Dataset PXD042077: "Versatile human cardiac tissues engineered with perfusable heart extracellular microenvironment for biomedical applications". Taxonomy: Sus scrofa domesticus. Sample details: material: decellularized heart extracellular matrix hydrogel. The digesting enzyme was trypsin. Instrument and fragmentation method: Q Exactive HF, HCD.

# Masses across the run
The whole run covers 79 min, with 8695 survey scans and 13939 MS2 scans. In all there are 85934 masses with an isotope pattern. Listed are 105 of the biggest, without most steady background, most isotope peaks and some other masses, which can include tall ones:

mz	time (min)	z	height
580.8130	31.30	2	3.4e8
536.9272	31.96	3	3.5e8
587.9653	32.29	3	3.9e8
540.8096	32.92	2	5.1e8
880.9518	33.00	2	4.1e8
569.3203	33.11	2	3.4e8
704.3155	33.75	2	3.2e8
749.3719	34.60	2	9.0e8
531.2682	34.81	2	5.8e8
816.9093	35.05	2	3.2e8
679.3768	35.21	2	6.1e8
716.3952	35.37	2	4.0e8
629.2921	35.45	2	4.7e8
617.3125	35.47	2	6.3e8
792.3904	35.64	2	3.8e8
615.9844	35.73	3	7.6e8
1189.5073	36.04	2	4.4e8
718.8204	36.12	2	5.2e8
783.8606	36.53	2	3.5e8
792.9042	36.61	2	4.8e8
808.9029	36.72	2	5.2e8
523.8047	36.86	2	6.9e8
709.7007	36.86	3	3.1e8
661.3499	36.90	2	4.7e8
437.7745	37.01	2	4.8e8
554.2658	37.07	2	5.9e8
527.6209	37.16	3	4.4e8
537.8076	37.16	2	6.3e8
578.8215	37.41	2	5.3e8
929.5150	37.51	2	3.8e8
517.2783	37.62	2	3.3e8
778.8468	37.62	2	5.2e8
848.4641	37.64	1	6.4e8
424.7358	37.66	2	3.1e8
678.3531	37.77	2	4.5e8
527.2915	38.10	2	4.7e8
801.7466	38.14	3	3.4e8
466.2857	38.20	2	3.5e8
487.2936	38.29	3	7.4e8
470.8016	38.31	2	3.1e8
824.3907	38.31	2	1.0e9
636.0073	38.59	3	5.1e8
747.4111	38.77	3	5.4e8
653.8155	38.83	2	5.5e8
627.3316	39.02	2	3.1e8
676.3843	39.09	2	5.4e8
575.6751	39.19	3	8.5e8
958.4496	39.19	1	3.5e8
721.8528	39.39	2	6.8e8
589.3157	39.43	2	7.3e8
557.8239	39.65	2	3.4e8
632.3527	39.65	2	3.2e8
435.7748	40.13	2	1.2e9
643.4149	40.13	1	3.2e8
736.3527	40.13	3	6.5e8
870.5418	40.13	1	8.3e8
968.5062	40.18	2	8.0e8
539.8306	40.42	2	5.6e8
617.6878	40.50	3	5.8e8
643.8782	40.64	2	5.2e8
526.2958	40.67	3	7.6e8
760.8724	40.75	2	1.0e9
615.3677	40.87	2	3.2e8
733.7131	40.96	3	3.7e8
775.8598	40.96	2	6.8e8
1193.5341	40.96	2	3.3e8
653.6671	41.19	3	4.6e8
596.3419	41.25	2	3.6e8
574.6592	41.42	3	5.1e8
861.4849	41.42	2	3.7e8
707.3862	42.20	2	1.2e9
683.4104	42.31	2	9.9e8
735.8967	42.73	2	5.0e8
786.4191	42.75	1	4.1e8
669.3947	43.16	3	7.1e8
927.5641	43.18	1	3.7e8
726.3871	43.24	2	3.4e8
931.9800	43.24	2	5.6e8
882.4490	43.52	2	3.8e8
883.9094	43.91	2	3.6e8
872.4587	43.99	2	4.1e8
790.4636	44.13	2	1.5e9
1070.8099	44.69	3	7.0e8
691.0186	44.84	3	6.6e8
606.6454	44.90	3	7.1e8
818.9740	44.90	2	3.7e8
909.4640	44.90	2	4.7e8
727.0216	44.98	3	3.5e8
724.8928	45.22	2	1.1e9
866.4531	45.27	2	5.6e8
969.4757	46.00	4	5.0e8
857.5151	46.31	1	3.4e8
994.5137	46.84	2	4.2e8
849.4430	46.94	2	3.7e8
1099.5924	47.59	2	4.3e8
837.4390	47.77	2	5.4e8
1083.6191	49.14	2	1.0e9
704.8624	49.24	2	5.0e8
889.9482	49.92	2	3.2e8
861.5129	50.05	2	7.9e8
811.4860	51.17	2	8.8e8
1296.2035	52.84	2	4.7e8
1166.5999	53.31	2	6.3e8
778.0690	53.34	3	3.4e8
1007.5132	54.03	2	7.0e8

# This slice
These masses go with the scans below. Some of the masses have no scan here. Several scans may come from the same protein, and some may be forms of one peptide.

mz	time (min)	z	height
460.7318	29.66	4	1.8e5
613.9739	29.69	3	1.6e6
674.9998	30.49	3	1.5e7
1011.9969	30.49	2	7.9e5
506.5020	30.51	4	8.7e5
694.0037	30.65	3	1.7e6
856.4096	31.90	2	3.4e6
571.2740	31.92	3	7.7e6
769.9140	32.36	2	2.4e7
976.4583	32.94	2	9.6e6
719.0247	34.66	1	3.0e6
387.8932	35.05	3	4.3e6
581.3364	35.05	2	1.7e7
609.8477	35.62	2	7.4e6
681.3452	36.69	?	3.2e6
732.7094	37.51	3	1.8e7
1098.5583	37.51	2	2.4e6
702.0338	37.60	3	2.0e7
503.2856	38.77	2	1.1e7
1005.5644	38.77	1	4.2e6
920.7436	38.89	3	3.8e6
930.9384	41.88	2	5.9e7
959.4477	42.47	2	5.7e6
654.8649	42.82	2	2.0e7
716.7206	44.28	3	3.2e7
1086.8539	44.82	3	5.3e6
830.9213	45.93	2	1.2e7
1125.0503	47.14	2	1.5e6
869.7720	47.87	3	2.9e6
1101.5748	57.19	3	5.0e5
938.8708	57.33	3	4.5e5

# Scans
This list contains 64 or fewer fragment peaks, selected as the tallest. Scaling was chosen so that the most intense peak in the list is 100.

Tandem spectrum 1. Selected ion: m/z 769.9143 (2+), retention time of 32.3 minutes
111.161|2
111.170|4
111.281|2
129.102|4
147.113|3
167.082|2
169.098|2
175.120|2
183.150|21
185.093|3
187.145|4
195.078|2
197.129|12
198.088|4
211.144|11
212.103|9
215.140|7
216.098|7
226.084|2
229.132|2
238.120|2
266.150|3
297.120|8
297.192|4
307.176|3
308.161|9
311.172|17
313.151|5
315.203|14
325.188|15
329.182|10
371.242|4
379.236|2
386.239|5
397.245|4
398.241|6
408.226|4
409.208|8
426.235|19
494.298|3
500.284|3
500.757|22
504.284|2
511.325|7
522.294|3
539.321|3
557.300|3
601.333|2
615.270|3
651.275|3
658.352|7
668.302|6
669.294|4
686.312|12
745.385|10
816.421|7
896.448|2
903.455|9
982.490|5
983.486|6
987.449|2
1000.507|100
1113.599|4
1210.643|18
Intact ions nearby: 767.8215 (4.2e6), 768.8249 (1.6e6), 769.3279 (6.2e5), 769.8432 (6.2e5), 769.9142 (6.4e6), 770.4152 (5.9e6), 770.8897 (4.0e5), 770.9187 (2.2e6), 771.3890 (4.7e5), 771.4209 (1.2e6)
Likeliest peptide: ITNPLPSASGTNAPAK
P(correct): 0.99
From: Sorbin and SH3 domain containing 2 (A0A8D1EKN5)
Fragment matches: 129.102 [y1-H2O], 147.113 [y1], 167.082 [internal PS-H2O], 169.098 [internal AP], 183.150 [internal PL-CO], 185.093 [internal PS], 187.145 [a2], 197.129 [b2-H2O], 198.088 [internal TN-H2O], 211.144 [internal PL], 212.103 [internal NP], 215.140 [b2], 216.098 [internal TN], 297.192 [y3-H2O], 311.172 [b3-H2O], 313.151 [internal TNP], 315.203 [y3], 325.188 [internal NPL], 329.182 [b3], 386.239 [y4], 398.241 [a4], 408.226 [b4-H2O], 409.208 [b4-NH3], 426.235 [b4], 500.284 [y5], 500.757 [y11 2+], 511.325 [a5], 522.294 [b5-NH3], 539.321 [b5], 557.300 [y12 2+], 601.333 [y6], 658.352 [y7], 745.385 [y8], 816.421 [y9], 903.455 [y10], 982.490 [y11-H2O], 983.486 [y11-NH3], 1000.507 [y11], 1113.599 [y12], 1210.643 [y13]

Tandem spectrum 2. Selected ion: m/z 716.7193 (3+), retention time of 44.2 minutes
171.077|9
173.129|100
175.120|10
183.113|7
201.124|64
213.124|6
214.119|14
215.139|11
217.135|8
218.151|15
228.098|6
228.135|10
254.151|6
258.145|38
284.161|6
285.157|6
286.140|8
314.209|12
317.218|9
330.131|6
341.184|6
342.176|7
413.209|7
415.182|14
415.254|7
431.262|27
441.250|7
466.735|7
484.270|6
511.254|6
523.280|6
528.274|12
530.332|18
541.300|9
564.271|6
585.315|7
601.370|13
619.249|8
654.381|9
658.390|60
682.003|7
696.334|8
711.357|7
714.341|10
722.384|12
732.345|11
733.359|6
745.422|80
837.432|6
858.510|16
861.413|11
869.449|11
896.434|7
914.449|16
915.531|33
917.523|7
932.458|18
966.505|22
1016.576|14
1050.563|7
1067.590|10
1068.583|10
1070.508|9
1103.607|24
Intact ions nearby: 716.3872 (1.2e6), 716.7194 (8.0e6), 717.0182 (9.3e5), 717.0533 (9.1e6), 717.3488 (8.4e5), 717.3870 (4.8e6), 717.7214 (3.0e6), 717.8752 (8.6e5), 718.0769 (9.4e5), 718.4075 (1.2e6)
Likeliest peptide: TVLTSTEEALSTGLSGAVNVAK
P(correct): 0.99
From: Perilipin-4 (A0A8D1HU09)
Fragment matches: 173.129 [a2], 183.113 [b2-H2O], 201.124 [b2], 214.119 [internal VN], 215.139 [internal LT], 218.151 [y2], 228.135 [internal GAV], 258.145 [internal GLS], 285.157 [internal AVN], 314.209 [b3], 317.218 [y3], 330.131 [internal EEA], 342.176 [internal GAVN], 415.254 [b4], 431.262 [y4], 484.270 [b5-H2O], 530.332 [y5], 601.370 [y6], 658.390 [y7], 745.422 [y8], 858.510 [y9], 861.413 [b8], 914.449 [b9-H2O], 915.531 [y10], 932.458 [b9], 1016.576 [y11], 1103.607 [y12]

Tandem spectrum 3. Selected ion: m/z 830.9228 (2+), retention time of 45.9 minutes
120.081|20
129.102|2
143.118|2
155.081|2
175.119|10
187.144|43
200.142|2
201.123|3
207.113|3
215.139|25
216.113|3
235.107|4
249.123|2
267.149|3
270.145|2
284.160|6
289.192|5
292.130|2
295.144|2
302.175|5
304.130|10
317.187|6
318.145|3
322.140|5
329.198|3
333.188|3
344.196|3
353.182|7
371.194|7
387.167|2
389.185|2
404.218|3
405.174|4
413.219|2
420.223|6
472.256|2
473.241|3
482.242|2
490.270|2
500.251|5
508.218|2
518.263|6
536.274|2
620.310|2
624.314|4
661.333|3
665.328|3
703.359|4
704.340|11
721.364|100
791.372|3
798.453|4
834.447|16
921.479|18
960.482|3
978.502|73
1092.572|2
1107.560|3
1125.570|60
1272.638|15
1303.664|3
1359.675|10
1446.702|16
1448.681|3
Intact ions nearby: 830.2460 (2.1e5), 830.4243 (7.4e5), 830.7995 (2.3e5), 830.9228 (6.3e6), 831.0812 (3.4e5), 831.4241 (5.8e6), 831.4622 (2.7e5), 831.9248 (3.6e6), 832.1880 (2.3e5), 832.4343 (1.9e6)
Likeliest peptide: TLSSFFGSLPGFSSAR
P(correct): 0.99
From: Perilipin-4 (A0A8D1HU09)
Fragment matches: 120.081 [Imm-F], 155.081 [internal PG], 175.119 [y1], 187.144 [a2], 201.123 [internal LS], 207.113 [internal SF-CO], 215.139 [b2], 235.107 [internal SF], 267.149 [internal FF-CO], 284.160 [b3-H2O], 292.130 [internal FGS], 295.144 [internal FF], 302.175 [b3], 304.130 [internal SSF-H2O], 322.140 [internal SSF], 333.188 [y3], 371.194 [b4-H2O], 389.185 [internal PGFS], 420.223 [y4], 518.263 [b5-H2O], 536.274 [b5], 624.314 [y6], 665.328 [b6-H2O], 703.359 [y7-H2O], 704.340 [y7-NH3], 721.364 [y7], 834.447 [y8], 921.479 [y9], 960.482 [y10-H2O], 978.502 [y10], 1107.560 [y11-H2O], 1125.570 [y11], 1272.638 [y12], 1359.675 [y13], 1446.702 [y14]

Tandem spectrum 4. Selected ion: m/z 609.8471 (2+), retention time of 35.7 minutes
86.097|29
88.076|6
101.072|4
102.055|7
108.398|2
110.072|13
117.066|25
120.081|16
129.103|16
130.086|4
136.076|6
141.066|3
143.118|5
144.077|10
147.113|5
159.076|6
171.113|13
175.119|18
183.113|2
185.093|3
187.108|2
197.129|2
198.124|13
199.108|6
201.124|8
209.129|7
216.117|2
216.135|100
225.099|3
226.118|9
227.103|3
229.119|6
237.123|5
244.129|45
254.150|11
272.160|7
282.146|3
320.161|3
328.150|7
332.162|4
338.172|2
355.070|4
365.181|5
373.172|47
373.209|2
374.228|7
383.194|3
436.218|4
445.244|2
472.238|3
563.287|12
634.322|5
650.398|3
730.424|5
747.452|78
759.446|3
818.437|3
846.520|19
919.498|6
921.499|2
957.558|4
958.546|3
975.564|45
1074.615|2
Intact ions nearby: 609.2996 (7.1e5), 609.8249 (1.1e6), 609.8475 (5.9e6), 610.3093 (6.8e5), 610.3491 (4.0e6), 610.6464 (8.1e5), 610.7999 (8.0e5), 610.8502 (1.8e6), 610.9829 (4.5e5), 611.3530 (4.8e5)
Likeliest peptide: [Carbamidomethyl]-SVEVPSFLKR
P(correct): 0.60
From: Sorbin and SH3 domain containing 2 (A0A8D1EKN5), if the peptide is right
Fragment matches: 86.097 [Imm-L/I], 102.055 [Imm-E], 117.066 [a1], 120.081 [Imm-F], 175.119 [y1], 185.093 [internal PS], 197.129 [internal VP], 201.124 [internal VE-CO], 216.135 [a2], 226.118 [b2-H2O], 229.119 [internal VE], 244.129 [b2], 332.162 [internal PSF], 373.172 [b3], 374.228 [y6 2+], 445.244 [internal PSFL], 472.238 [b4], 650.398 [y5], 730.424 [y6-NH3], 747.452 [y6], 846.520 [y7], 957.558 [y8-H2O], 975.564 [y8]

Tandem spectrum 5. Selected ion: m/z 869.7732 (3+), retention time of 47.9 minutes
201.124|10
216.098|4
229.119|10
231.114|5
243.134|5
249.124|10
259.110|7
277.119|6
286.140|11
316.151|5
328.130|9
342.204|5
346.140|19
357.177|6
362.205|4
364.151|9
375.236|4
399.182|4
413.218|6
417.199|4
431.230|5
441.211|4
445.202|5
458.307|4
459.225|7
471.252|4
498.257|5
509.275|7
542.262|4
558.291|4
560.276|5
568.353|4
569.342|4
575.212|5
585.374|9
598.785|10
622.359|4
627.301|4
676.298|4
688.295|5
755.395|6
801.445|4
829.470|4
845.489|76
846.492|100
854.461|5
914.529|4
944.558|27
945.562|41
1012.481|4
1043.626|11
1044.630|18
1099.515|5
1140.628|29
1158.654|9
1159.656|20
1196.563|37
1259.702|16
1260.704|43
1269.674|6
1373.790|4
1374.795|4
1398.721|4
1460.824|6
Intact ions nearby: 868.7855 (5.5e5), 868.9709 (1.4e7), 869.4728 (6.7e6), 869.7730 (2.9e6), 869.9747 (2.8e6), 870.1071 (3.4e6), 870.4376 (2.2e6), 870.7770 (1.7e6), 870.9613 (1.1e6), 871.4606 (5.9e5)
Likeliest peptide: GDILDQLVTNTQIPSC[Carbamidomethyl]TELFTNK
P(correct): 0.90
From: Sorbin and SH3 domain containing 2 (A0A8D1EKN5)
Fragment matches: 286.140 [b3], 362.205 [y3], 509.275 [y4], 598.785 [y10 2+], 622.359 [y5], 755.395 [b7], 854.461 [b8], 1012.481 [y8], 1099.515 [y9], 1196.563 [y10]
Another precursor seems to contribute: DILEEPEIDLDVALR (2+, m/z 870.46): 229.119 [b2], 342.204 [b3], 458.307 [y4], 801.445 [y7], 914.529 [y8], 1140.628 [y10], 1269.674 [y11], 1398.721 [y12]

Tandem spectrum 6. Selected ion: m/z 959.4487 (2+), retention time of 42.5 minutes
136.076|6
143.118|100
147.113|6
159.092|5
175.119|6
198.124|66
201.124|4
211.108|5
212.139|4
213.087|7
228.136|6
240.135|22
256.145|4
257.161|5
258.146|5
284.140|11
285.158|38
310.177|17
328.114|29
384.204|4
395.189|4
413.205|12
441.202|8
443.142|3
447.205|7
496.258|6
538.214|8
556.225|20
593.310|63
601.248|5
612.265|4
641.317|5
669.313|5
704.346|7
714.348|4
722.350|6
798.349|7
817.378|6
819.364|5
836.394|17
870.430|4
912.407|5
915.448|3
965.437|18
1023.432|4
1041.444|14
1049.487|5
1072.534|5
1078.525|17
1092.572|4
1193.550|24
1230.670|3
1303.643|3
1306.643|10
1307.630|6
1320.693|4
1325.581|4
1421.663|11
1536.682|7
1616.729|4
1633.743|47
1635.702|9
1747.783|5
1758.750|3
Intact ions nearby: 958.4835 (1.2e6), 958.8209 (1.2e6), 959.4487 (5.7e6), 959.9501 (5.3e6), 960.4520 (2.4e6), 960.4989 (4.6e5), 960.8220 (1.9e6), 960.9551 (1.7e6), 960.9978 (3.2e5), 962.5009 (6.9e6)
Likeliest peptide: [Carbamidomethyl]-INPDDIDLENEPWYK
P(correct): 0.80
From: Sorbin and SH3 domain containing 2 (A0A8D1EKN5), if the peptide is right
Fragment matches: 136.076 [Imm-Y], 143.118 [a1], 147.113 [y1], 159.092 [Imm-W], 213.087 [internal PD], 256.145 [internal PW-CO], 257.161 [a2], 284.140 [internal PW], 285.158 [b2], 310.177 [y2], 328.114 [internal PDD], 441.202 [internal PDDI], 447.205 [internal PWY], 496.258 [y3], 556.225 [internal PDDID], 593.310 [y4], 612.265 [b5], 669.313 [internal PDDIDL], 704.346 [y5-H2O], 722.350 [y5], 817.378 [y13 2+], 819.364 [y6-NH3], 836.394 [y6], 965.437 [y7], 1078.525 [y8], 1193.550 [y9], 1306.643 [y10], 1325.581 [b11], 1421.663 [y11], 1536.682 [y12], 1616.729 [y13-NH3], 1633.743 [y13], 1747.783 [y14]

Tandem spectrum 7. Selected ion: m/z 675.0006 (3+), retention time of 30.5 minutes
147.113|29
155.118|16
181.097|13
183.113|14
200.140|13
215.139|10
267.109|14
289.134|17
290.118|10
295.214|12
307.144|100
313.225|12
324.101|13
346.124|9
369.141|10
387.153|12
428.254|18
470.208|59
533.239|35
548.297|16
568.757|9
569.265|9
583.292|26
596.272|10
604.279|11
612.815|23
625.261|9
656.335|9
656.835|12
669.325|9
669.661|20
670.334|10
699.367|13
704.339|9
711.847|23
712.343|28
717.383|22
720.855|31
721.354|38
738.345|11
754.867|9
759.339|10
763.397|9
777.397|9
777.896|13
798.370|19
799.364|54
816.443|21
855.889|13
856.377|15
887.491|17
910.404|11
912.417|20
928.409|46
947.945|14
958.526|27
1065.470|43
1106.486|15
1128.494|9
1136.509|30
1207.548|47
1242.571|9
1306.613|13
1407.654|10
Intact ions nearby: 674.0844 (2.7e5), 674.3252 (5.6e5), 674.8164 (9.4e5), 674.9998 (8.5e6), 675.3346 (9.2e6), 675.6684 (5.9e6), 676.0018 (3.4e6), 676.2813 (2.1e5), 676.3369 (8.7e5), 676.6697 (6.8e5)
Likeliest peptide: KALDSTTVAAHESEIYC[Carbamidomethyl]K
P(correct): 0.99
From: Cysteine and glycine rich protein 3 (CSRP3, F6Q6A7)
Fragment matches: 147.113 [y1], 183.113 [b2-NH3], 200.140 [b2], 267.109 [internal HE], 289.134 [y2-H2O], 290.118 [y2-NH3], 295.214 [b3-H2O], 307.144 [y2], 313.225 [b3], 324.101 [internal YC[Carbamidomethyl]], 346.124 [internal ESE], 428.254 [b4], 470.208 [y3], 533.239 [y8 2+], 548.297 [b11 2+], 568.757 [y9 2+], 583.292 [y4], 604.279 [y10 2+], 612.815 [b12 2+], 656.335 [b13 2+], 656.835 [b13 2+ M+1], 669.325 [precursor-NH3 3+], 669.661 [precursor-NH3 3+ M+1], 699.367 [b7-H2O], 704.339 [y12 2+], 711.847 [b14-H2O 2+], 712.343 [y5], 717.383 [b7], 720.855 [b14 2+], 721.354 [b14 2+ M+1], 754.867 [y13 2+], 777.397 [b15 2+], 777.896 [b15 2+ M+1], 798.370 [y14 2+], 799.364 [y6], 816.443 [b8], 855.889 [y15 2+], 887.491 [b9], 910.404 [y7-H2O], 912.417 [y16 2+], 928.409 [y7], 947.945 [y17 2+], 958.526 [b10], 1065.470 [y8], 1136.509 [y9], 1207.548 [y10], 1306.613 [y11], 1407.654 [y12]

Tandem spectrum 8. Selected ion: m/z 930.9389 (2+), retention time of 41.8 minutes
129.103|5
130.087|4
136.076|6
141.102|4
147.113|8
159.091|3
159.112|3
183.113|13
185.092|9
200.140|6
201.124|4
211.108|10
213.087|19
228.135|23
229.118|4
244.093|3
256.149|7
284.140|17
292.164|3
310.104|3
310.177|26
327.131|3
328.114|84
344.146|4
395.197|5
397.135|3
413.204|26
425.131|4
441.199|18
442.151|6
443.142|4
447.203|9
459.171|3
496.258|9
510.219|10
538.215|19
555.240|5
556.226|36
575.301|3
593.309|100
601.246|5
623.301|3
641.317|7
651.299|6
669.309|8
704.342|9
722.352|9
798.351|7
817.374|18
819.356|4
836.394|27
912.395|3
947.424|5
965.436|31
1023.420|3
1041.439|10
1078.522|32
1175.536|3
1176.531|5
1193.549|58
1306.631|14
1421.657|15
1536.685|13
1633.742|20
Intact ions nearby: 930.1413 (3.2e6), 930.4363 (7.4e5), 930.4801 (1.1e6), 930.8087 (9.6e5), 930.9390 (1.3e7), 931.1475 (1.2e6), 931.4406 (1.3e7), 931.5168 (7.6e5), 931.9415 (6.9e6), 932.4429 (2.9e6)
Likeliest peptide: INPDDIDLENEPWYK
P(correct): 0.99
From: Sorbin and SH3 domain containing 2 (A0A8D1EKN5)
Fragment matches: 129.103 [y1-H2O], 130.087 [y1-NH3], 136.076 [Imm-Y], 147.113 [y1], 159.091 [Imm-W], 185.092 [internal PD-CO], 200.140 [a2], 201.124 [internal DI-CO], 211.108 [b2-NH3], 213.087 [internal PD], 228.135 [b2], 229.118 [internal DI], 244.093 [internal EN], 284.140 [internal PW], 292.164 [y2-H2O], 310.177 [y2], 327.131 [internal NPD], 328.114 [internal PDD], 344.146 [internal DDI], 441.199 [internal PDDI], 447.203 [internal PWY], 459.171 [internal DDID], 496.258 [y3], 538.215 [b5-NH3], 555.240 [b5], 556.226 [internal PDDID], 575.301 [y4-H2O], 593.309 [y4], 651.299 [b6-NH3], 669.309 [internal PDDIDL], 704.342 [y5-H2O], 722.352 [y5], 817.374 [y13 2+], 836.394 [y6], 947.424 [y7-H2O], 965.436 [y7], 1078.522 [y8], 1175.536 [y9-H2O], 1176.531 [y9-NH3], 1193.549 [y9], 1306.631 [y10], 1421.657 [y11], 1536.685 [y12], 1633.742 [y13]

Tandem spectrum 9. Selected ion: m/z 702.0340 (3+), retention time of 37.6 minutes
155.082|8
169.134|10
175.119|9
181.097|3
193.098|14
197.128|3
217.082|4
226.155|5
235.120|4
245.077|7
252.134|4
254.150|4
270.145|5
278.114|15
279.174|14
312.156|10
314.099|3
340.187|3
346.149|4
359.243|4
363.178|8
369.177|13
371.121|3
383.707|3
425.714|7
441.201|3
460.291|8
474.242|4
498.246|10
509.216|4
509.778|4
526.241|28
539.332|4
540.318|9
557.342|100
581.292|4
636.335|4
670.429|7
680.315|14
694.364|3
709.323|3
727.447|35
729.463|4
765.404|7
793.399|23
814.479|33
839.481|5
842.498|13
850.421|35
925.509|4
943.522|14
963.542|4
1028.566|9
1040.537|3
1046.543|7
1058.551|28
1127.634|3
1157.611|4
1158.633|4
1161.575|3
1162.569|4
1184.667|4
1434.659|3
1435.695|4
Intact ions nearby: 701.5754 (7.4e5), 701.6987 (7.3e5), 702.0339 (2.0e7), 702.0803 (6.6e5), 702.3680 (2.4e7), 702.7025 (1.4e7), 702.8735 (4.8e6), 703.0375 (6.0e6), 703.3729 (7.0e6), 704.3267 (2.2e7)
Likeliest peptide: [Carbamidomethyl]-APHYPGIGPVDESGIPTAIR
P(correct): 0.65
Lower-ranked matches: APH[Carbamidomethyl]YPGIGPVDESGIPTAIR 0.10
From: Sorbin and SH3 domain containing 2 (A0A8D1EKN5), if the peptide is right
Fragment matches (best match): 155.082 [internal PG], 169.134 [internal PV-CO], 175.119 [y1], 197.128 [internal PV], 217.082 [internal ES], 235.120 [internal PH], 245.077 [internal DE], 252.134 [internal PTA-H2O], 254.150 [internal GPV], 270.145 [internal PTA], 279.174 [y5 2+], 312.156 [internal PVD], 359.243 [y3], 363.178 [b3], 369.177 [internal GPVD], 425.714 [b8 2+], 441.201 [internal PVDE], 460.291 [y4], 474.242 [b9 2+], 498.246 [a4], 526.241 [b4], 539.332 [y5-H2O], 540.318 [y5-NH3], 557.342 [y5], 581.292 [b11 2+], 670.429 [y6], 680.315 [b6], 727.447 [y7], 765.404 [a7], 793.399 [b7], 814.479 [y8], 850.421 [b8], 925.509 [y9-H2O], 943.522 [y9], 1040.537 [y10-H2O], 1046.543 [b10], 1058.551 [y10], 1157.611 [y11], 1161.575 [b11], 1162.569 [b11 M+1], 1434.659 [b14]

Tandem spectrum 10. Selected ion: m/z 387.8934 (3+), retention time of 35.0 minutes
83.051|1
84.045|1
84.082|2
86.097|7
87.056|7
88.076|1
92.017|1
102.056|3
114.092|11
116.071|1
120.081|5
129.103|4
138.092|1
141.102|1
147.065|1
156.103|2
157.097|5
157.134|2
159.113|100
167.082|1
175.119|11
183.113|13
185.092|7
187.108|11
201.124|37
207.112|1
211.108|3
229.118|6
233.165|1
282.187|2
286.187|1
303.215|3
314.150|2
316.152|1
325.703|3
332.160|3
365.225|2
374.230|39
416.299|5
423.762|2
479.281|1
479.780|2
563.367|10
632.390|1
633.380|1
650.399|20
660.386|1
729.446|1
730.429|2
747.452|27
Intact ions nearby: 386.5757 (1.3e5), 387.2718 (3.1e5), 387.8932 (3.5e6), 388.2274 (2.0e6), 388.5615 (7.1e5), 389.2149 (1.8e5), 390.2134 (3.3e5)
Likeliest peptide: SVEVPSFLKR
P(correct): 0.99
From: Sorbin and SH3 domain containing 2 (A0A8D1EKN5)
Fragment matches: 84.045 [Imm-E-H2O], 84.082 [Imm-K-NH3], 86.097 [Imm-L/I], 102.056 [Imm-E], 120.081 [Imm-F], 157.097 [internal PS-CO], 159.113 [a2], 167.082 [internal PS-H2O], 175.119 [y1], 185.092 [internal PS], 187.108 [b2], 201.124 [internal VE-CO], 211.108 [internal VE-H2O], 229.118 [internal VE], 282.187 [y4 2+], 286.187 [y2-NH3], 303.215 [y2], 314.150 [internal PSF-H2O], 316.152 [b3], 325.703 [y5 2+], 332.160 [internal PSF], 365.225 [y6-H2O 2+], 374.230 [y6 2+], 416.299 [y3], 423.762 [y7 2+], 479.281 [y8-H2O 2+], 479.780 [y8-H2O 2+ M+1], 563.367 [y4], 632.390 [y5-H2O], 650.399 [y5], 729.446 [y6-H2O], 730.429 [y6-NH3], 747.452 [y6]

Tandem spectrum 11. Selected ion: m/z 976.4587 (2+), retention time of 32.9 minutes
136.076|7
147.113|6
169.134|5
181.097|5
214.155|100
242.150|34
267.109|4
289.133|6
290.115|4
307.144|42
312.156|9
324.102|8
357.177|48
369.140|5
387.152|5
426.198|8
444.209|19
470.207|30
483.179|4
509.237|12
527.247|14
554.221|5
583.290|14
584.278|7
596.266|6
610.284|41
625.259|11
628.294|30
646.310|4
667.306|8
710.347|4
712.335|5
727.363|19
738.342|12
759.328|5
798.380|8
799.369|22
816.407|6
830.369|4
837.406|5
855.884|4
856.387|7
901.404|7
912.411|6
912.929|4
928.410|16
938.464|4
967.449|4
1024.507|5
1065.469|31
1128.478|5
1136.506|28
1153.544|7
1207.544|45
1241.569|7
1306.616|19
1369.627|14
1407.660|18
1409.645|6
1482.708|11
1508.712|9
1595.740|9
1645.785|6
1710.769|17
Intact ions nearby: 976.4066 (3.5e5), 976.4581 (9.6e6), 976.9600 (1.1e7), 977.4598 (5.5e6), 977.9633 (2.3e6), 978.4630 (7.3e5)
Against scan 7, this peptide measures about 71.08 Da lighter. The peaks in common include that scan's y7, y8, y9, y10, y11, y12, y14 2+ and y15 2+. Shifted by that mass: scan 7's b3 to 242.150 (b2 here), b4 to 357.177 (b3 here), b7 to 646.310 (b6 here), b9 to 816.407 (b8 here).
Likeliest peptide: [Carbamidomethyl]-ALDSTTVAAHESEIYC[Carbamidomethyl]K
P(correct): 0.70
From: Cysteine and glycine rich protein 3 (CSRP3, F6Q6A7), if the peptide is right
Fragment matches: 136.076 [Imm-Y], 147.113 [y1], 214.155 [a2], 242.150 [b2], 267.109 [internal HE], 289.133 [y2-H2O], 290.115 [y2-NH3], 307.144 [y2], 324.102 [internal YC[Carbamidomethyl]], 357.177 [b3], 426.198 [b4-H2O], 444.209 [b4], 470.207 [y3], 527.247 [b5-H2O], 583.290 [y4], 628.294 [b6-H2O], 646.310 [b6], 712.335 [y5], 727.363 [b7-H2O], 798.380 [y14 2+], 799.369 [y6], 816.407 [b8], 855.884 [y15 2+], 856.387 [y15 2+ M+1], 928.410 [y7], 967.449 [precursor-H2O 2+], 1024.507 [b10], 1065.469 [y8], 1136.506 [y9], 1153.544 [b11], 1207.544 [y10], 1306.616 [y11], 1369.627 [b13], 1407.660 [y12], 1482.708 [b14], 1508.712 [y13], 1595.740 [y14], 1645.785 [b15], 1710.769 [y15]

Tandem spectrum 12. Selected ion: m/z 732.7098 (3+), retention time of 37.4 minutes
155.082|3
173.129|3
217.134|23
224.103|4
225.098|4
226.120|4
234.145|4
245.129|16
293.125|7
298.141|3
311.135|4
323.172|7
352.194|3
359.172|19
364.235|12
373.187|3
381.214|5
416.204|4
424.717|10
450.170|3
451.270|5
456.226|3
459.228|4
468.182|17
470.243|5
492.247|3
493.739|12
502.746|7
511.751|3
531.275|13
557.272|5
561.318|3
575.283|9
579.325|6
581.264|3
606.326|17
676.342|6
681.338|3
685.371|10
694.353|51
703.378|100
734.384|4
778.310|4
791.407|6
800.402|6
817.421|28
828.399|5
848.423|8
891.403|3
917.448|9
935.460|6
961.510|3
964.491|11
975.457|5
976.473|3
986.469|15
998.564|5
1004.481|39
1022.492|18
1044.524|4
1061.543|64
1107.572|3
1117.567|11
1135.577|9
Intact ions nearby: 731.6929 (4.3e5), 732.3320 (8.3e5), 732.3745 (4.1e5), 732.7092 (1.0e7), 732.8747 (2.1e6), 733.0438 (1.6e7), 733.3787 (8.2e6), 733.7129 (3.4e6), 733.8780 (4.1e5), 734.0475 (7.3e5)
Likeliest peptide: LIHSQDPGSSIPFNPPQFSK
P(correct): 0.99
From: Sorbin and SH3 domain containing 2 (A0A8D1EKN5)
Fragment matches: 155.082 [internal PG], 217.134 [b4-H2O 2+], 225.098 [internal HS], 226.120 [internal PQ], 234.145 [y2], 245.129 [internal PF], 323.172 [internal PPQ], 352.194 [y6 2+], 359.172 [internal PFN], 364.235 [b3], 373.187 [internal PQF], 381.214 [y3], 416.204 [b8-NH3 2+], 424.717 [b8 2+], 451.270 [b4], 456.226 [internal PFNP], 459.228 [b9-H2O 2+], 468.182 [internal HSQD], 470.243 [internal PPQF], 492.247 [y4-NH3], 502.746 [b10-H2O 2+], 511.751 [b10 2+], 531.275 [y9 2+], 557.272 [internal PPQFS], 561.318 [b5-H2O], 579.325 [b5], 606.326 [y5], 676.342 [b6-H2O], 681.338 [internal PFNPPQ], 685.371 [y6-H2O], 694.353 [b6], 703.378 [y6], 791.407 [b7], 800.402 [y7-NH3], 817.421 [y7], 848.423 [b8], 917.448 [b9-H2O], 935.460 [b9], 964.491 [y8], 976.473 [y18-H2O 2+], 1004.481 [b10-H2O], 1022.492 [b10], 1044.524 [y9-NH3], 1061.543 [y9], 1117.567 [b11-H2O], 1135.577 [b11]

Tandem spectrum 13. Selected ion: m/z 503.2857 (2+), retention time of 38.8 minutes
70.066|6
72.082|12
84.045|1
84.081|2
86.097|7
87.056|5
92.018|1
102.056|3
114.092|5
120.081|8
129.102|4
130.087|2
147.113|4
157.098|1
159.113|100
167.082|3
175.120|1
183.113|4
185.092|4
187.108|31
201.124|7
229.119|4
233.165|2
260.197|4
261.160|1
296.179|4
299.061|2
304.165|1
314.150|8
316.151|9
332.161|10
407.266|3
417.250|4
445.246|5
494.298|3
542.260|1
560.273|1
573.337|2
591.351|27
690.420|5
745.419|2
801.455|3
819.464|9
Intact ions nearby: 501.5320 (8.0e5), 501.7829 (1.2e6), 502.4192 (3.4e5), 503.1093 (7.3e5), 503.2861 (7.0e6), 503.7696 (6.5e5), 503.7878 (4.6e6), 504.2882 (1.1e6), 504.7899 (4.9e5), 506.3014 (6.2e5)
Relative to scan 10, the neutral mass is about 156.10 Da lighter. Recurring here: scan 10's b2 and b3. Moved by the same mass: that scan's y2 to 147.113 (y1 here), y3 to 260.197 (y2 here), y4 to 407.266 (y3 here), y5 to 494.298 (y4 here), y6 to 591.351 (y5 here).
Likeliest peptide: SVEVPSFLK
P(correct): 0.99
From: Sorbin and SH3 domain containing 2 (A0A8D1EKN5)
Fragment matches: 70.066 [Imm-P], 72.082 [Imm-V], 84.045 [Imm-E-H2O], 84.081 [Imm-K-NH3], 86.097 [Imm-L/I], 102.056 [Imm-E], 120.081 [Imm-F], 129.102 [y1-H2O], 130.087 [y1-NH3], 147.113 [y1], 157.098 [internal PS-CO], 159.113 [a2], 167.082 [internal PS-H2O], 185.092 [internal PS], 187.108 [b2], 201.124 [internal VE-CO], 229.119 [internal VE], 233.165 [internal FL-CO], 260.197 [y2], 261.160 [internal FL], 296.179 [y5 2+], 314.150 [internal PSF-H2O], 316.151 [b3], 332.161 [internal PSF], 407.266 [y3], 445.246 [internal PSFL], 494.298 [y4], 573.337 [y5-H2O], 591.351 [y5], 690.420 [y6], 801.455 [y7-H2O], 819.464 [y7]

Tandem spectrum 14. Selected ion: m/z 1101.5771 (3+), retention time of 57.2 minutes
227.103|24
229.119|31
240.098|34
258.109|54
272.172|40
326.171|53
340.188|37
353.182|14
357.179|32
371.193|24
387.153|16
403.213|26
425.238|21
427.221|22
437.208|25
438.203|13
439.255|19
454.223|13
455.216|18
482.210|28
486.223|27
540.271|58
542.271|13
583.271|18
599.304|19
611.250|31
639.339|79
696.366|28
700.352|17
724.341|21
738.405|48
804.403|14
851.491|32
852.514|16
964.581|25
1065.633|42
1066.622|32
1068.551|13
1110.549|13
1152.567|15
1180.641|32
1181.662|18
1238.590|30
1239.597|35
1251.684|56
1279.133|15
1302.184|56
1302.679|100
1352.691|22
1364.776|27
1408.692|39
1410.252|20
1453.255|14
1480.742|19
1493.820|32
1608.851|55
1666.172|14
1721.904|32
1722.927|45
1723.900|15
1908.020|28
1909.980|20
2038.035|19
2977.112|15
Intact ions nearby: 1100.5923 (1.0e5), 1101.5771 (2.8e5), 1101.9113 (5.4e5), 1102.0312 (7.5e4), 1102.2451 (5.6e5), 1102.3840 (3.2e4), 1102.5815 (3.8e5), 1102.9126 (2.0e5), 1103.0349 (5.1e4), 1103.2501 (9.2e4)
Likeliest peptide: VEQELTPEVLQEWLDELADTLLVVHMPR
P(correct): 0.99
From: Antithrombin-III (Q7M364)
Fragment matches: 227.103 [internal PE], 229.119 [b2], 240.098 [internal EQ-H2O], 258.109 [internal EQ], 272.172 [y2], 326.171 [internal PEV], 353.182 [internal QEL-H2O], 357.179 [b3], 371.193 [internal QEL], 387.153 [internal EQE], 403.213 [y3], 427.221 [internal TPEV], 439.255 [internal PEVL], 486.223 [b4], 540.271 [y4], 599.304 [b5], 639.339 [y5], 700.352 [b6], 738.405 [y6], 851.491 [y7], 964.581 [y8], 1065.633 [y9], 1068.551 [y27 3+], 1180.641 [y10], 1251.684 [y11], 1302.184 [y22 2+], 1302.679 [y22 2+ M+1], 1352.691 [y23 2+], 1364.776 [y12], 1493.820 [y13], 1608.851 [y14], 1721.904 [y15], 1908.020 [y16]

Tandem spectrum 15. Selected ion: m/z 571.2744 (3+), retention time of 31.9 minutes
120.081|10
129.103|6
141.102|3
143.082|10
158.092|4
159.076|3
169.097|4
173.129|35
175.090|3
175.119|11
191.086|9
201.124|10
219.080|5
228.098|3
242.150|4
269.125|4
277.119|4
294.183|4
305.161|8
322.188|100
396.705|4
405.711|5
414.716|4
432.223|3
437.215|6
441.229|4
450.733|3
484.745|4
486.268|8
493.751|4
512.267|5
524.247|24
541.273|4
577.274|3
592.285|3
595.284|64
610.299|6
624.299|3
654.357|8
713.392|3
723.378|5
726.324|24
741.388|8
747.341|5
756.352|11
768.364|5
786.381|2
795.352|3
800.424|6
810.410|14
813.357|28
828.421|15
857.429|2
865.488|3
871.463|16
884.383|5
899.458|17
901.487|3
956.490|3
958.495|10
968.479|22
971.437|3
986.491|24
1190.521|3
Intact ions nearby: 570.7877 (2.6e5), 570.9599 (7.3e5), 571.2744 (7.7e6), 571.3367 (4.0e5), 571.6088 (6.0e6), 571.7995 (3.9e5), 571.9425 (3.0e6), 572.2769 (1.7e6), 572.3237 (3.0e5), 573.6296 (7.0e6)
Likeliest peptide: SLERPASSASMASDFR
P(correct): 0.99
From: Sorbin and SH3 domain containing 2 (A0A8D1EKN5)
Fragment matches: 120.081 [Imm-F], 141.102 [internal PA-CO], 158.092 [y1-NH3], 159.076 [internal AS], 169.097 [internal PA], 173.129 [a2], 175.119 [y1], 191.086 [internal SM-CO], 201.124 [b2], 219.080 [internal SM], 305.161 [y2-NH3], 322.188 [y2], 405.711 [b8-H2O 2+], 414.716 [b8 2+], 437.215 [y3], 441.229 [b9-H2O 2+], 484.745 [b10-H2O 2+], 486.268 [b4], 493.751 [b10 2+], 524.247 [y4], 577.274 [y5-H2O], 595.284 [y5], 654.357 [b6], 713.392 [a7], 723.378 [b7-H2O], 726.324 [y6], 741.388 [b7], 747.341 [y14-H2O 2+], 756.352 [y14 2+], 795.352 [y7-H2O], 800.424 [a8], 810.410 [b8-H2O], 813.357 [y7], 828.421 [b8], 871.463 [a9], 899.458 [b9], 958.495 [a10], 968.479 [b10-H2O], 986.491 [b10]

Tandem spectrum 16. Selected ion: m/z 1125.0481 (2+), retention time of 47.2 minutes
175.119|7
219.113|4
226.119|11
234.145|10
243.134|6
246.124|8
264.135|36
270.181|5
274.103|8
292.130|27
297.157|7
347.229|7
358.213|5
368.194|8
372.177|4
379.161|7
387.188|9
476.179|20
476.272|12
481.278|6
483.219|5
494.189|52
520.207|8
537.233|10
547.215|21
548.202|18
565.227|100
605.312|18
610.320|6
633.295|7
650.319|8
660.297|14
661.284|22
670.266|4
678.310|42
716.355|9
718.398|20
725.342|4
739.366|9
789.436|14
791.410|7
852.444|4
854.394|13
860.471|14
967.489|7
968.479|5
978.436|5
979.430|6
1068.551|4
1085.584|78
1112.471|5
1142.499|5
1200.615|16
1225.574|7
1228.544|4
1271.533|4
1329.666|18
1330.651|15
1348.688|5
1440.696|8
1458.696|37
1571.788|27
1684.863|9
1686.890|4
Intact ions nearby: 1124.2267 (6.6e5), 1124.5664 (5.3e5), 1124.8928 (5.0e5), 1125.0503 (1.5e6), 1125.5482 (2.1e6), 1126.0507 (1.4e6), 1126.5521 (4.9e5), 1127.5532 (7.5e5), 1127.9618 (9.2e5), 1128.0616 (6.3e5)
Likeliest peptide: [Carbamidomethyl]-SFSDALIEEDPQAALEELSK
P(correct): 0.60
From: Protein SGT1 homolog (SUGT1, A0A8D1T5E0), if the peptide is right
Fragment matches: 226.119 [internal PQ], 234.145 [y2], 243.134 [internal IE], 264.135 [a2], 274.103 [internal SDA], 292.130 [b2], 297.157 [internal PQA], 347.229 [y3], 368.194 [internal PQAA], 372.177 [internal IEE], 379.161 [b3], 387.188 [internal SDAL], 476.179 [b4-H2O], 476.272 [y4], 481.278 [internal PQAAL], 494.189 [b4], 537.233 [a5], 547.215 [b5-H2O], 565.227 [b5], 605.312 [y5], 610.320 [internal PQAALE], 650.319 [a6], 660.297 [b6-H2O], 678.310 [b6], 718.398 [y6], 789.436 [y7], 860.471 [y8], 1068.551 [y10-NH3], 1085.584 [y10], 1200.615 [y11], 1329.666 [y12], 1440.696 [y13-H2O], 1458.696 [y13], 1571.788 [y14], 1684.863 [y15]

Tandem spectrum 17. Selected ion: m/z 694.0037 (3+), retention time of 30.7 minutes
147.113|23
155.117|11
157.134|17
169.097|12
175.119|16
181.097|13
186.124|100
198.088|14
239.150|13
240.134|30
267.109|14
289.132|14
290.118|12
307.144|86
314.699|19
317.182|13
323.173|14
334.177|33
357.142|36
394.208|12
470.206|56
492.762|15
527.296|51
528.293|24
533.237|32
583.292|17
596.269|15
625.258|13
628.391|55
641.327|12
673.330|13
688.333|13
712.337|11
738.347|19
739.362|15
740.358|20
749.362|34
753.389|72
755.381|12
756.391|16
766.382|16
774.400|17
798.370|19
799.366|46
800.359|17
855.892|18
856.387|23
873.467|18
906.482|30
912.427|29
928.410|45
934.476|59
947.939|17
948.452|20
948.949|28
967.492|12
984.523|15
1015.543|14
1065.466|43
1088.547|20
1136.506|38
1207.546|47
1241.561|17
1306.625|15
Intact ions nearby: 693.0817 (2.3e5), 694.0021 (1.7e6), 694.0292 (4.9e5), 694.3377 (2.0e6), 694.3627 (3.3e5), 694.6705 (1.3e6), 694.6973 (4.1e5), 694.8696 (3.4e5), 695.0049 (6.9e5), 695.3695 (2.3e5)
Compared with scan 7, the neutral mass is about 57.01 Da heavier. Recurring here: that scan's y8 2+, y9, y10, y11, y14 2+, y15 2+, y16 2+ and y17 2+. Shifted by that mass, divided by the ion's charge: that scan's b7 to 774.400, b8 to 873.467, b10 to 1015.543, b12 2+ to 641.327, b14 2+ to 749.362.
Likeliest peptide: [Carbamidomethyl]-KALDSTTVAAHESEIYC[Carbamidomethyl]K
P(correct): 0.85
From: Cysteine and glycine rich protein 3 (CSRP3, F6Q6A7)
Fragment matches: 147.113 [y1], 186.124 [b1], 239.150 [b2-H2O], 240.134 [b2-NH3], 267.109 [internal HE], 289.132 [y2-H2O], 290.118 [y2-NH3], 307.144 [y2], 470.206 [y3], 533.237 [y8 2+], 583.292 [y4], 641.327 [b12 2+], 688.333 [precursor-NH3 3+], 712.337 [y5], 740.358 [b14-H2O 2+], 749.362 [b14 2+], 756.391 [b7-H2O], 774.400 [b7], 798.370 [y14 2+], 799.366 [y6], 855.892 [y15 2+], 856.387 [y15 2+ M+1], 873.467 [b8], 912.427 [y16 2+], 928.410 [y7], 947.939 [y17 2+], 1015.543 [b10], 1065.466 [y8], 1136.506 [y9], 1207.546 [y10], 1306.625 [y11]

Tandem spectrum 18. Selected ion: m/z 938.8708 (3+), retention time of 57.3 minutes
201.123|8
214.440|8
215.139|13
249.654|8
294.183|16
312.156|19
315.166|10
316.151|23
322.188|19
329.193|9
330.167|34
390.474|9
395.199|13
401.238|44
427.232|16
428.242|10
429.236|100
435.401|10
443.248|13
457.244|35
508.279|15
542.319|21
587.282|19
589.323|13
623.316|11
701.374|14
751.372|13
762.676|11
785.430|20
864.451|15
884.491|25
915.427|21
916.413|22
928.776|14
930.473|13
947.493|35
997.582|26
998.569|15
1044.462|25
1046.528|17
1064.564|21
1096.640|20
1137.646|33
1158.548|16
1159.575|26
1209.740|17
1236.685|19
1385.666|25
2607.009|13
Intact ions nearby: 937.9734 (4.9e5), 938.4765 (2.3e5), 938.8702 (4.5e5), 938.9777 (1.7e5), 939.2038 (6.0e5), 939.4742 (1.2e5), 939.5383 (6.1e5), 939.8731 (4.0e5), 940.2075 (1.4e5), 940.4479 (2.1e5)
Likeliest peptide: ITDVIPPEAINELTVLVLVNTIYFK
P(correct): 0.90
From: Antithrombin-III (Q7M364)
Fragment matches: 215.139 [b2], 294.183 [y2], 312.156 [b3-H2O], 315.166 [internal VNT], 316.151 [internal TDV], 330.167 [b3], 401.238 [a4], 429.236 [b4], 443.248 [internal ELTV], 457.244 [y3], 508.279 [internal PPEAI], 542.319 [b5], 785.430 [y6], 884.491 [y7], 997.582 [y8], 1096.640 [y9], 1209.740 [y10]

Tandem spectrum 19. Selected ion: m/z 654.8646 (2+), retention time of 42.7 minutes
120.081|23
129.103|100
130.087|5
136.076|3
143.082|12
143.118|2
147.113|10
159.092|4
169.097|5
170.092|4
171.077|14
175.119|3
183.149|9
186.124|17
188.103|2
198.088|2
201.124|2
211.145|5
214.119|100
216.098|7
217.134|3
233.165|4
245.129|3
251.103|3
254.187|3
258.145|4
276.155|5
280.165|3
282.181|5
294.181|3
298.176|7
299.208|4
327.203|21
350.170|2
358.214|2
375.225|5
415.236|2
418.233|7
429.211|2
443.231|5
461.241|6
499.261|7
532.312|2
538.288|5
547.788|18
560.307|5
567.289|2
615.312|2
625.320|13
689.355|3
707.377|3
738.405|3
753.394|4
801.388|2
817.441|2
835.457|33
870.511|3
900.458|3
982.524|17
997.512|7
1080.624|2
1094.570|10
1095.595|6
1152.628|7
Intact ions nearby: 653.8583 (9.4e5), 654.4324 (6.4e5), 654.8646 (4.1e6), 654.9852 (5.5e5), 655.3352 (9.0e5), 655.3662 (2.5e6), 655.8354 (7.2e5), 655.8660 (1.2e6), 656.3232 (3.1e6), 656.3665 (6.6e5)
Likeliest peptide: [Carbamidomethyl]-VGIFPISYVEK
P(correct): 0.90
From: Sorbin and SH3 domain containing 2 (A0A8D1EKN5)
Fragment matches: 120.081 [Imm-F], 129.103 [a1], 130.087 [y1-NH3], 136.076 [Imm-Y], 147.113 [y1], 183.149 [internal PI-CO], 186.124 [a2], 201.124 [internal IS], 211.145 [internal PI], 214.119 [b2], 217.134 [internal FP-CO], 245.129 [internal FP], 251.103 [internal SY], 258.145 [y2-H2O], 276.155 [y2], 280.165 [internal PIS-H2O], 298.176 [internal PIS], 299.208 [a3], 327.203 [b3], 350.170 [internal SYV], 358.214 [internal IFP], 375.225 [y3], 415.236 [internal GIFP], 418.233 [y7 2+], 461.241 [internal PISY], 538.288 [y4], 560.307 [internal PISYV], 625.320 [y5], 689.355 [internal PISYVE], 738.405 [y6], 817.441 [y7-H2O], 835.457 [y7], 982.524 [y8], 1152.628 [y10]

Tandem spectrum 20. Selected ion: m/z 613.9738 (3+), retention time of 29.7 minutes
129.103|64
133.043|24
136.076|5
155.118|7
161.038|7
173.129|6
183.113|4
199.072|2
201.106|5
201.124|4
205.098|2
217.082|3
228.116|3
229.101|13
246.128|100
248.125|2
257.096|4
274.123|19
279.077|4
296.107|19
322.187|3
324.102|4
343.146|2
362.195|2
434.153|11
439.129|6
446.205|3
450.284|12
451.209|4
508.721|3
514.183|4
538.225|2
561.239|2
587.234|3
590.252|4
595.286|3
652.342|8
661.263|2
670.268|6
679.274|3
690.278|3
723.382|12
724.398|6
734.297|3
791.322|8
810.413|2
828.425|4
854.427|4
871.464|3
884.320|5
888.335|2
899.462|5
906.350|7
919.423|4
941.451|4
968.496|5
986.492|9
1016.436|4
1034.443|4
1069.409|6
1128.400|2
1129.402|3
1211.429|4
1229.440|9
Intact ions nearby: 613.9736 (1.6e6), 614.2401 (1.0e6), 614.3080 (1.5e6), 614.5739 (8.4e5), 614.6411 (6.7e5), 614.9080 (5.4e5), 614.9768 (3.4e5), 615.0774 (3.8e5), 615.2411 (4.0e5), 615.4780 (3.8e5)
Against scan 15, the neutral mass is about 128.10 Da heavier. Shared peaks include that scan's b2, b8, b9 and b10. Shifted by that mass: scan 15's y2 to 450.284 (y3 here), y4 to 652.342 (y5 here), y5 to 723.382 (y6 here), y6 to 854.427 (y7 here), y7 to 941.451 (y8 here).
Likeliest peptide: SLERPASSASMASDFRK
P(correct): 0.90
From: Sorbin and SH3 domain containing 2 (A0A8D1EKN5)
Fragment matches: 129.103 [y1-H2O], 173.129 [a2], 183.113 [b2-H2O], 201.124 [b2], 362.195 [y6 2+], 450.284 [y3], 652.342 [y5], 723.382 [y6], 810.413 [b8-H2O], 828.425 [b8], 854.427 [y7], 871.464 [a9], 899.462 [b9], 941.451 [y8], 986.492 [b10]

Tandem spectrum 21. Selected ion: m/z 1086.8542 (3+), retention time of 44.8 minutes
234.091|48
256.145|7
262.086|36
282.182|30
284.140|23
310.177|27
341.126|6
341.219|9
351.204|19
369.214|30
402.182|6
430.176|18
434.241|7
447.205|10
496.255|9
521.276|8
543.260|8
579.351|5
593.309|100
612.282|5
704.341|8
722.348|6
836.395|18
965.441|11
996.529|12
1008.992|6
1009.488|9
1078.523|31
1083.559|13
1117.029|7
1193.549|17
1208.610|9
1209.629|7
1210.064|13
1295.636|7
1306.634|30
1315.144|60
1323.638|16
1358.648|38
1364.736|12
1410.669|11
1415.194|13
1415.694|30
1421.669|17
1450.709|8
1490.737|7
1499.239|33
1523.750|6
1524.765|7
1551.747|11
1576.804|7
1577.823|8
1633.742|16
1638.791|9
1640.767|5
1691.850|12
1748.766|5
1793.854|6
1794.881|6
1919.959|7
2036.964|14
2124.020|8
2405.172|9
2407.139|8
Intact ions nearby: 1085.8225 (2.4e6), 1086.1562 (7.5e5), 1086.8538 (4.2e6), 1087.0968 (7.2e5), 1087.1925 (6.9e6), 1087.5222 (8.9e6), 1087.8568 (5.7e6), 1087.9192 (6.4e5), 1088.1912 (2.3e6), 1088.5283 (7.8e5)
Relative to scan 8, the neutral mass is about 1397.68 Da heavier. Shared peaks include scan 8's y5, y6, y7, y8, y9, y10, y11 and y13.
Likeliest peptide: C[Carbamidomethyl]TPALSPIWTDRINPDDIDLENEPWYK
P(correct): 0.99
From: Sorbin and SH3 domain containing 2 (A0A8D1EKN5)
Fragment matches: 234.091 [a2], 256.145 [internal PW-CO], 262.086 [b2], 282.182 [internal PAL], 284.140 [internal PW], 310.177 [y2], 341.126 [b3-H2O], 369.214 [internal PALS], 402.182 [a4], 430.176 [b4], 447.205 [internal PWY], 496.255 [y3], 543.260 [b5], 579.351 [internal PALSPI], 593.309 [y4], 612.282 [b6-H2O], 704.341 [y5-H2O], 722.348 [y5], 836.395 [y6], 965.441 [y7], 1008.992 [y16 2+], 1009.488 [y16 2+ M+1], 1078.523 [y8], 1117.029 [y18 2+], 1193.549 [y9], 1210.064 [y19 2+], 1306.634 [y10], 1315.144 [y21 2+], 1358.648 [y22 2+], 1415.194 [y23 2+], 1415.694 [y23 2+ M+1], 1421.669 [y11], 1450.709 [y24 2+], 1490.737 [y25-NH3 2+], 1499.239 [y25 2+], 1633.742 [y13], 2405.172 [b21-H2O]

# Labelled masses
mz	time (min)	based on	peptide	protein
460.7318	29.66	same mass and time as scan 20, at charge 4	SLERPASSASMASDFRK	Sorbin and SH3 domain containing 2 (A0A8D1EKN5)
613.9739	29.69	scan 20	SLERPASSASMASDFRK	Sorbin and SH3 domain containing 2 (A0A8D1EKN5)
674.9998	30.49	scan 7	KALDSTTVAAHESEIYC[Carbamidomethyl]K	CSRP3
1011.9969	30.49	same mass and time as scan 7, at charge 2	KALDSTTVAAHESEIYC[Carbamidomethyl]K	CSRP3
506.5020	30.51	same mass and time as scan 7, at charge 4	KALDSTTVAAHESEIYC[Carbamidomethyl]K	CSRP3
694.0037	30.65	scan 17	[Carbamidomethyl]-KALDSTTVAAHESEIYC[Carbamidomethyl]K	CSRP3
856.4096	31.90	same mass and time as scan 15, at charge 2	SLERPASSASMASDFR	Sorbin and SH3 domain containing 2 (A0A8D1EKN5)
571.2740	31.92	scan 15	SLERPASSASMASDFR	Sorbin and SH3 domain containing 2 (A0A8D1EKN5)
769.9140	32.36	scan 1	ITNPLPSASGTNAPAK	Sorbin and SH3 domain containing 2 (A0A8D1EKN5)
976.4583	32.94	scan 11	[Carbamidomethyl]-ALDSTTVAAHESEIYC[Carbamidomethyl]K (uncertain)	CSRP3, if the peptide is right
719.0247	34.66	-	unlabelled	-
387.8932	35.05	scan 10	SVEVPSFLKR	Sorbin and SH3 domain containing 2 (A0A8D1EKN5)
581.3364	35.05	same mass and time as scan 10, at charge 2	SVEVPSFLKR	Sorbin and SH3 domain containing 2 (A0A8D1EKN5)
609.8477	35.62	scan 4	[Carbamidomethyl]-SVEVPSFLKR (uncertain)	Sorbin and SH3 domain containing 2 (A0A8D1EKN5), if the peptide is right
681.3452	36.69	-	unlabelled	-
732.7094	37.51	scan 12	LIHSQDPGSSIPFNPPQFSK	Sorbin and SH3 domain containing 2 (A0A8D1EKN5)
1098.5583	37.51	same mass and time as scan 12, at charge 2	LIHSQDPGSSIPFNPPQFSK	Sorbin and SH3 domain containing 2 (A0A8D1EKN5)
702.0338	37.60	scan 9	[Carbamidomethyl]-APHYPGIGPVDESGIPTAIR (uncertain)	Sorbin and SH3 domain containing 2 (A0A8D1EKN5), if the peptide is right
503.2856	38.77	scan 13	SVEVPSFLK	Sorbin and SH3 domain containing 2 (A0A8D1EKN5)
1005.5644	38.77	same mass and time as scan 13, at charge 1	SVEVPSFLK	Sorbin and SH3 domain containing 2 (A0A8D1EKN5)
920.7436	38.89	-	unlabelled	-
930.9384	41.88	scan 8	INPDDIDLENEPWYK	Sorbin and SH3 domain containing 2 (A0A8D1EKN5)
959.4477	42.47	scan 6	[Carbamidomethyl]-INPDDIDLENEPWYK (uncertain)	Sorbin and SH3 domain containing 2 (A0A8D1EKN5), if the peptide is right
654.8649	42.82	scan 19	[Carbamidomethyl]-VGIFPISYVEK	Sorbin and SH3 domain containing 2 (A0A8D1EKN5)
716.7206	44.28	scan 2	TVLTSTEEALSTGLSGAVNVAK	Perilipin-4 (A0A8D1HU09)
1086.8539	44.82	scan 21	C[Carbamidomethyl]TPALSPIWTDRINPDDIDLENEPWYK	Sorbin and SH3 domain containing 2 (A0A8D1EKN5)
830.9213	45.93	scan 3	TLSSFFGSLPGFSSAR	Perilipin-4 (A0A8D1HU09)
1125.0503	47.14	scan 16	[Carbamidomethyl]-SFSDALIEEDPQAALEELSK (uncertain)	SUGT1, if the peptide is right
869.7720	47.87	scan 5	GDILDQLVTNTQIPSC[Carbamidomethyl]TELFTNK	Sorbin and SH3 domain containing 2 (A0A8D1EKN5)
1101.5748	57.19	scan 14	VEQELTPEVLQEWLDELADTLLVVHMPR	Antithrombin-III (Q7M364)
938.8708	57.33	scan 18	ITDVIPPEAINELTVLVLVNTIYFK	Antithrombin-III (Q7M364)

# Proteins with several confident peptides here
- Scans 1, 5, 8, 10, 12, 13, 15, 19, 20 and 21: 10 peptides of Sorbin and SH3 domain containing 2 (A0A8D1EKN5). These scans cover residues 97-119, 152-167, 193-222, 577-603, 643-659 and 1303-1313 of its 1432 residues. Scans 4, 6 and 9 may belong here too.
- Scans 2 and 3: 2 peptides of Perilipin-4 (A0A8D1HU09). These scans cover residues 18-33 and 1516-1537 of its 1899 residues.
- Scans 14 and 18: 2 peptides of Antithrombin-III (Q7M364). These scans cover residues 199-223 and 296-323 of its 431 residues.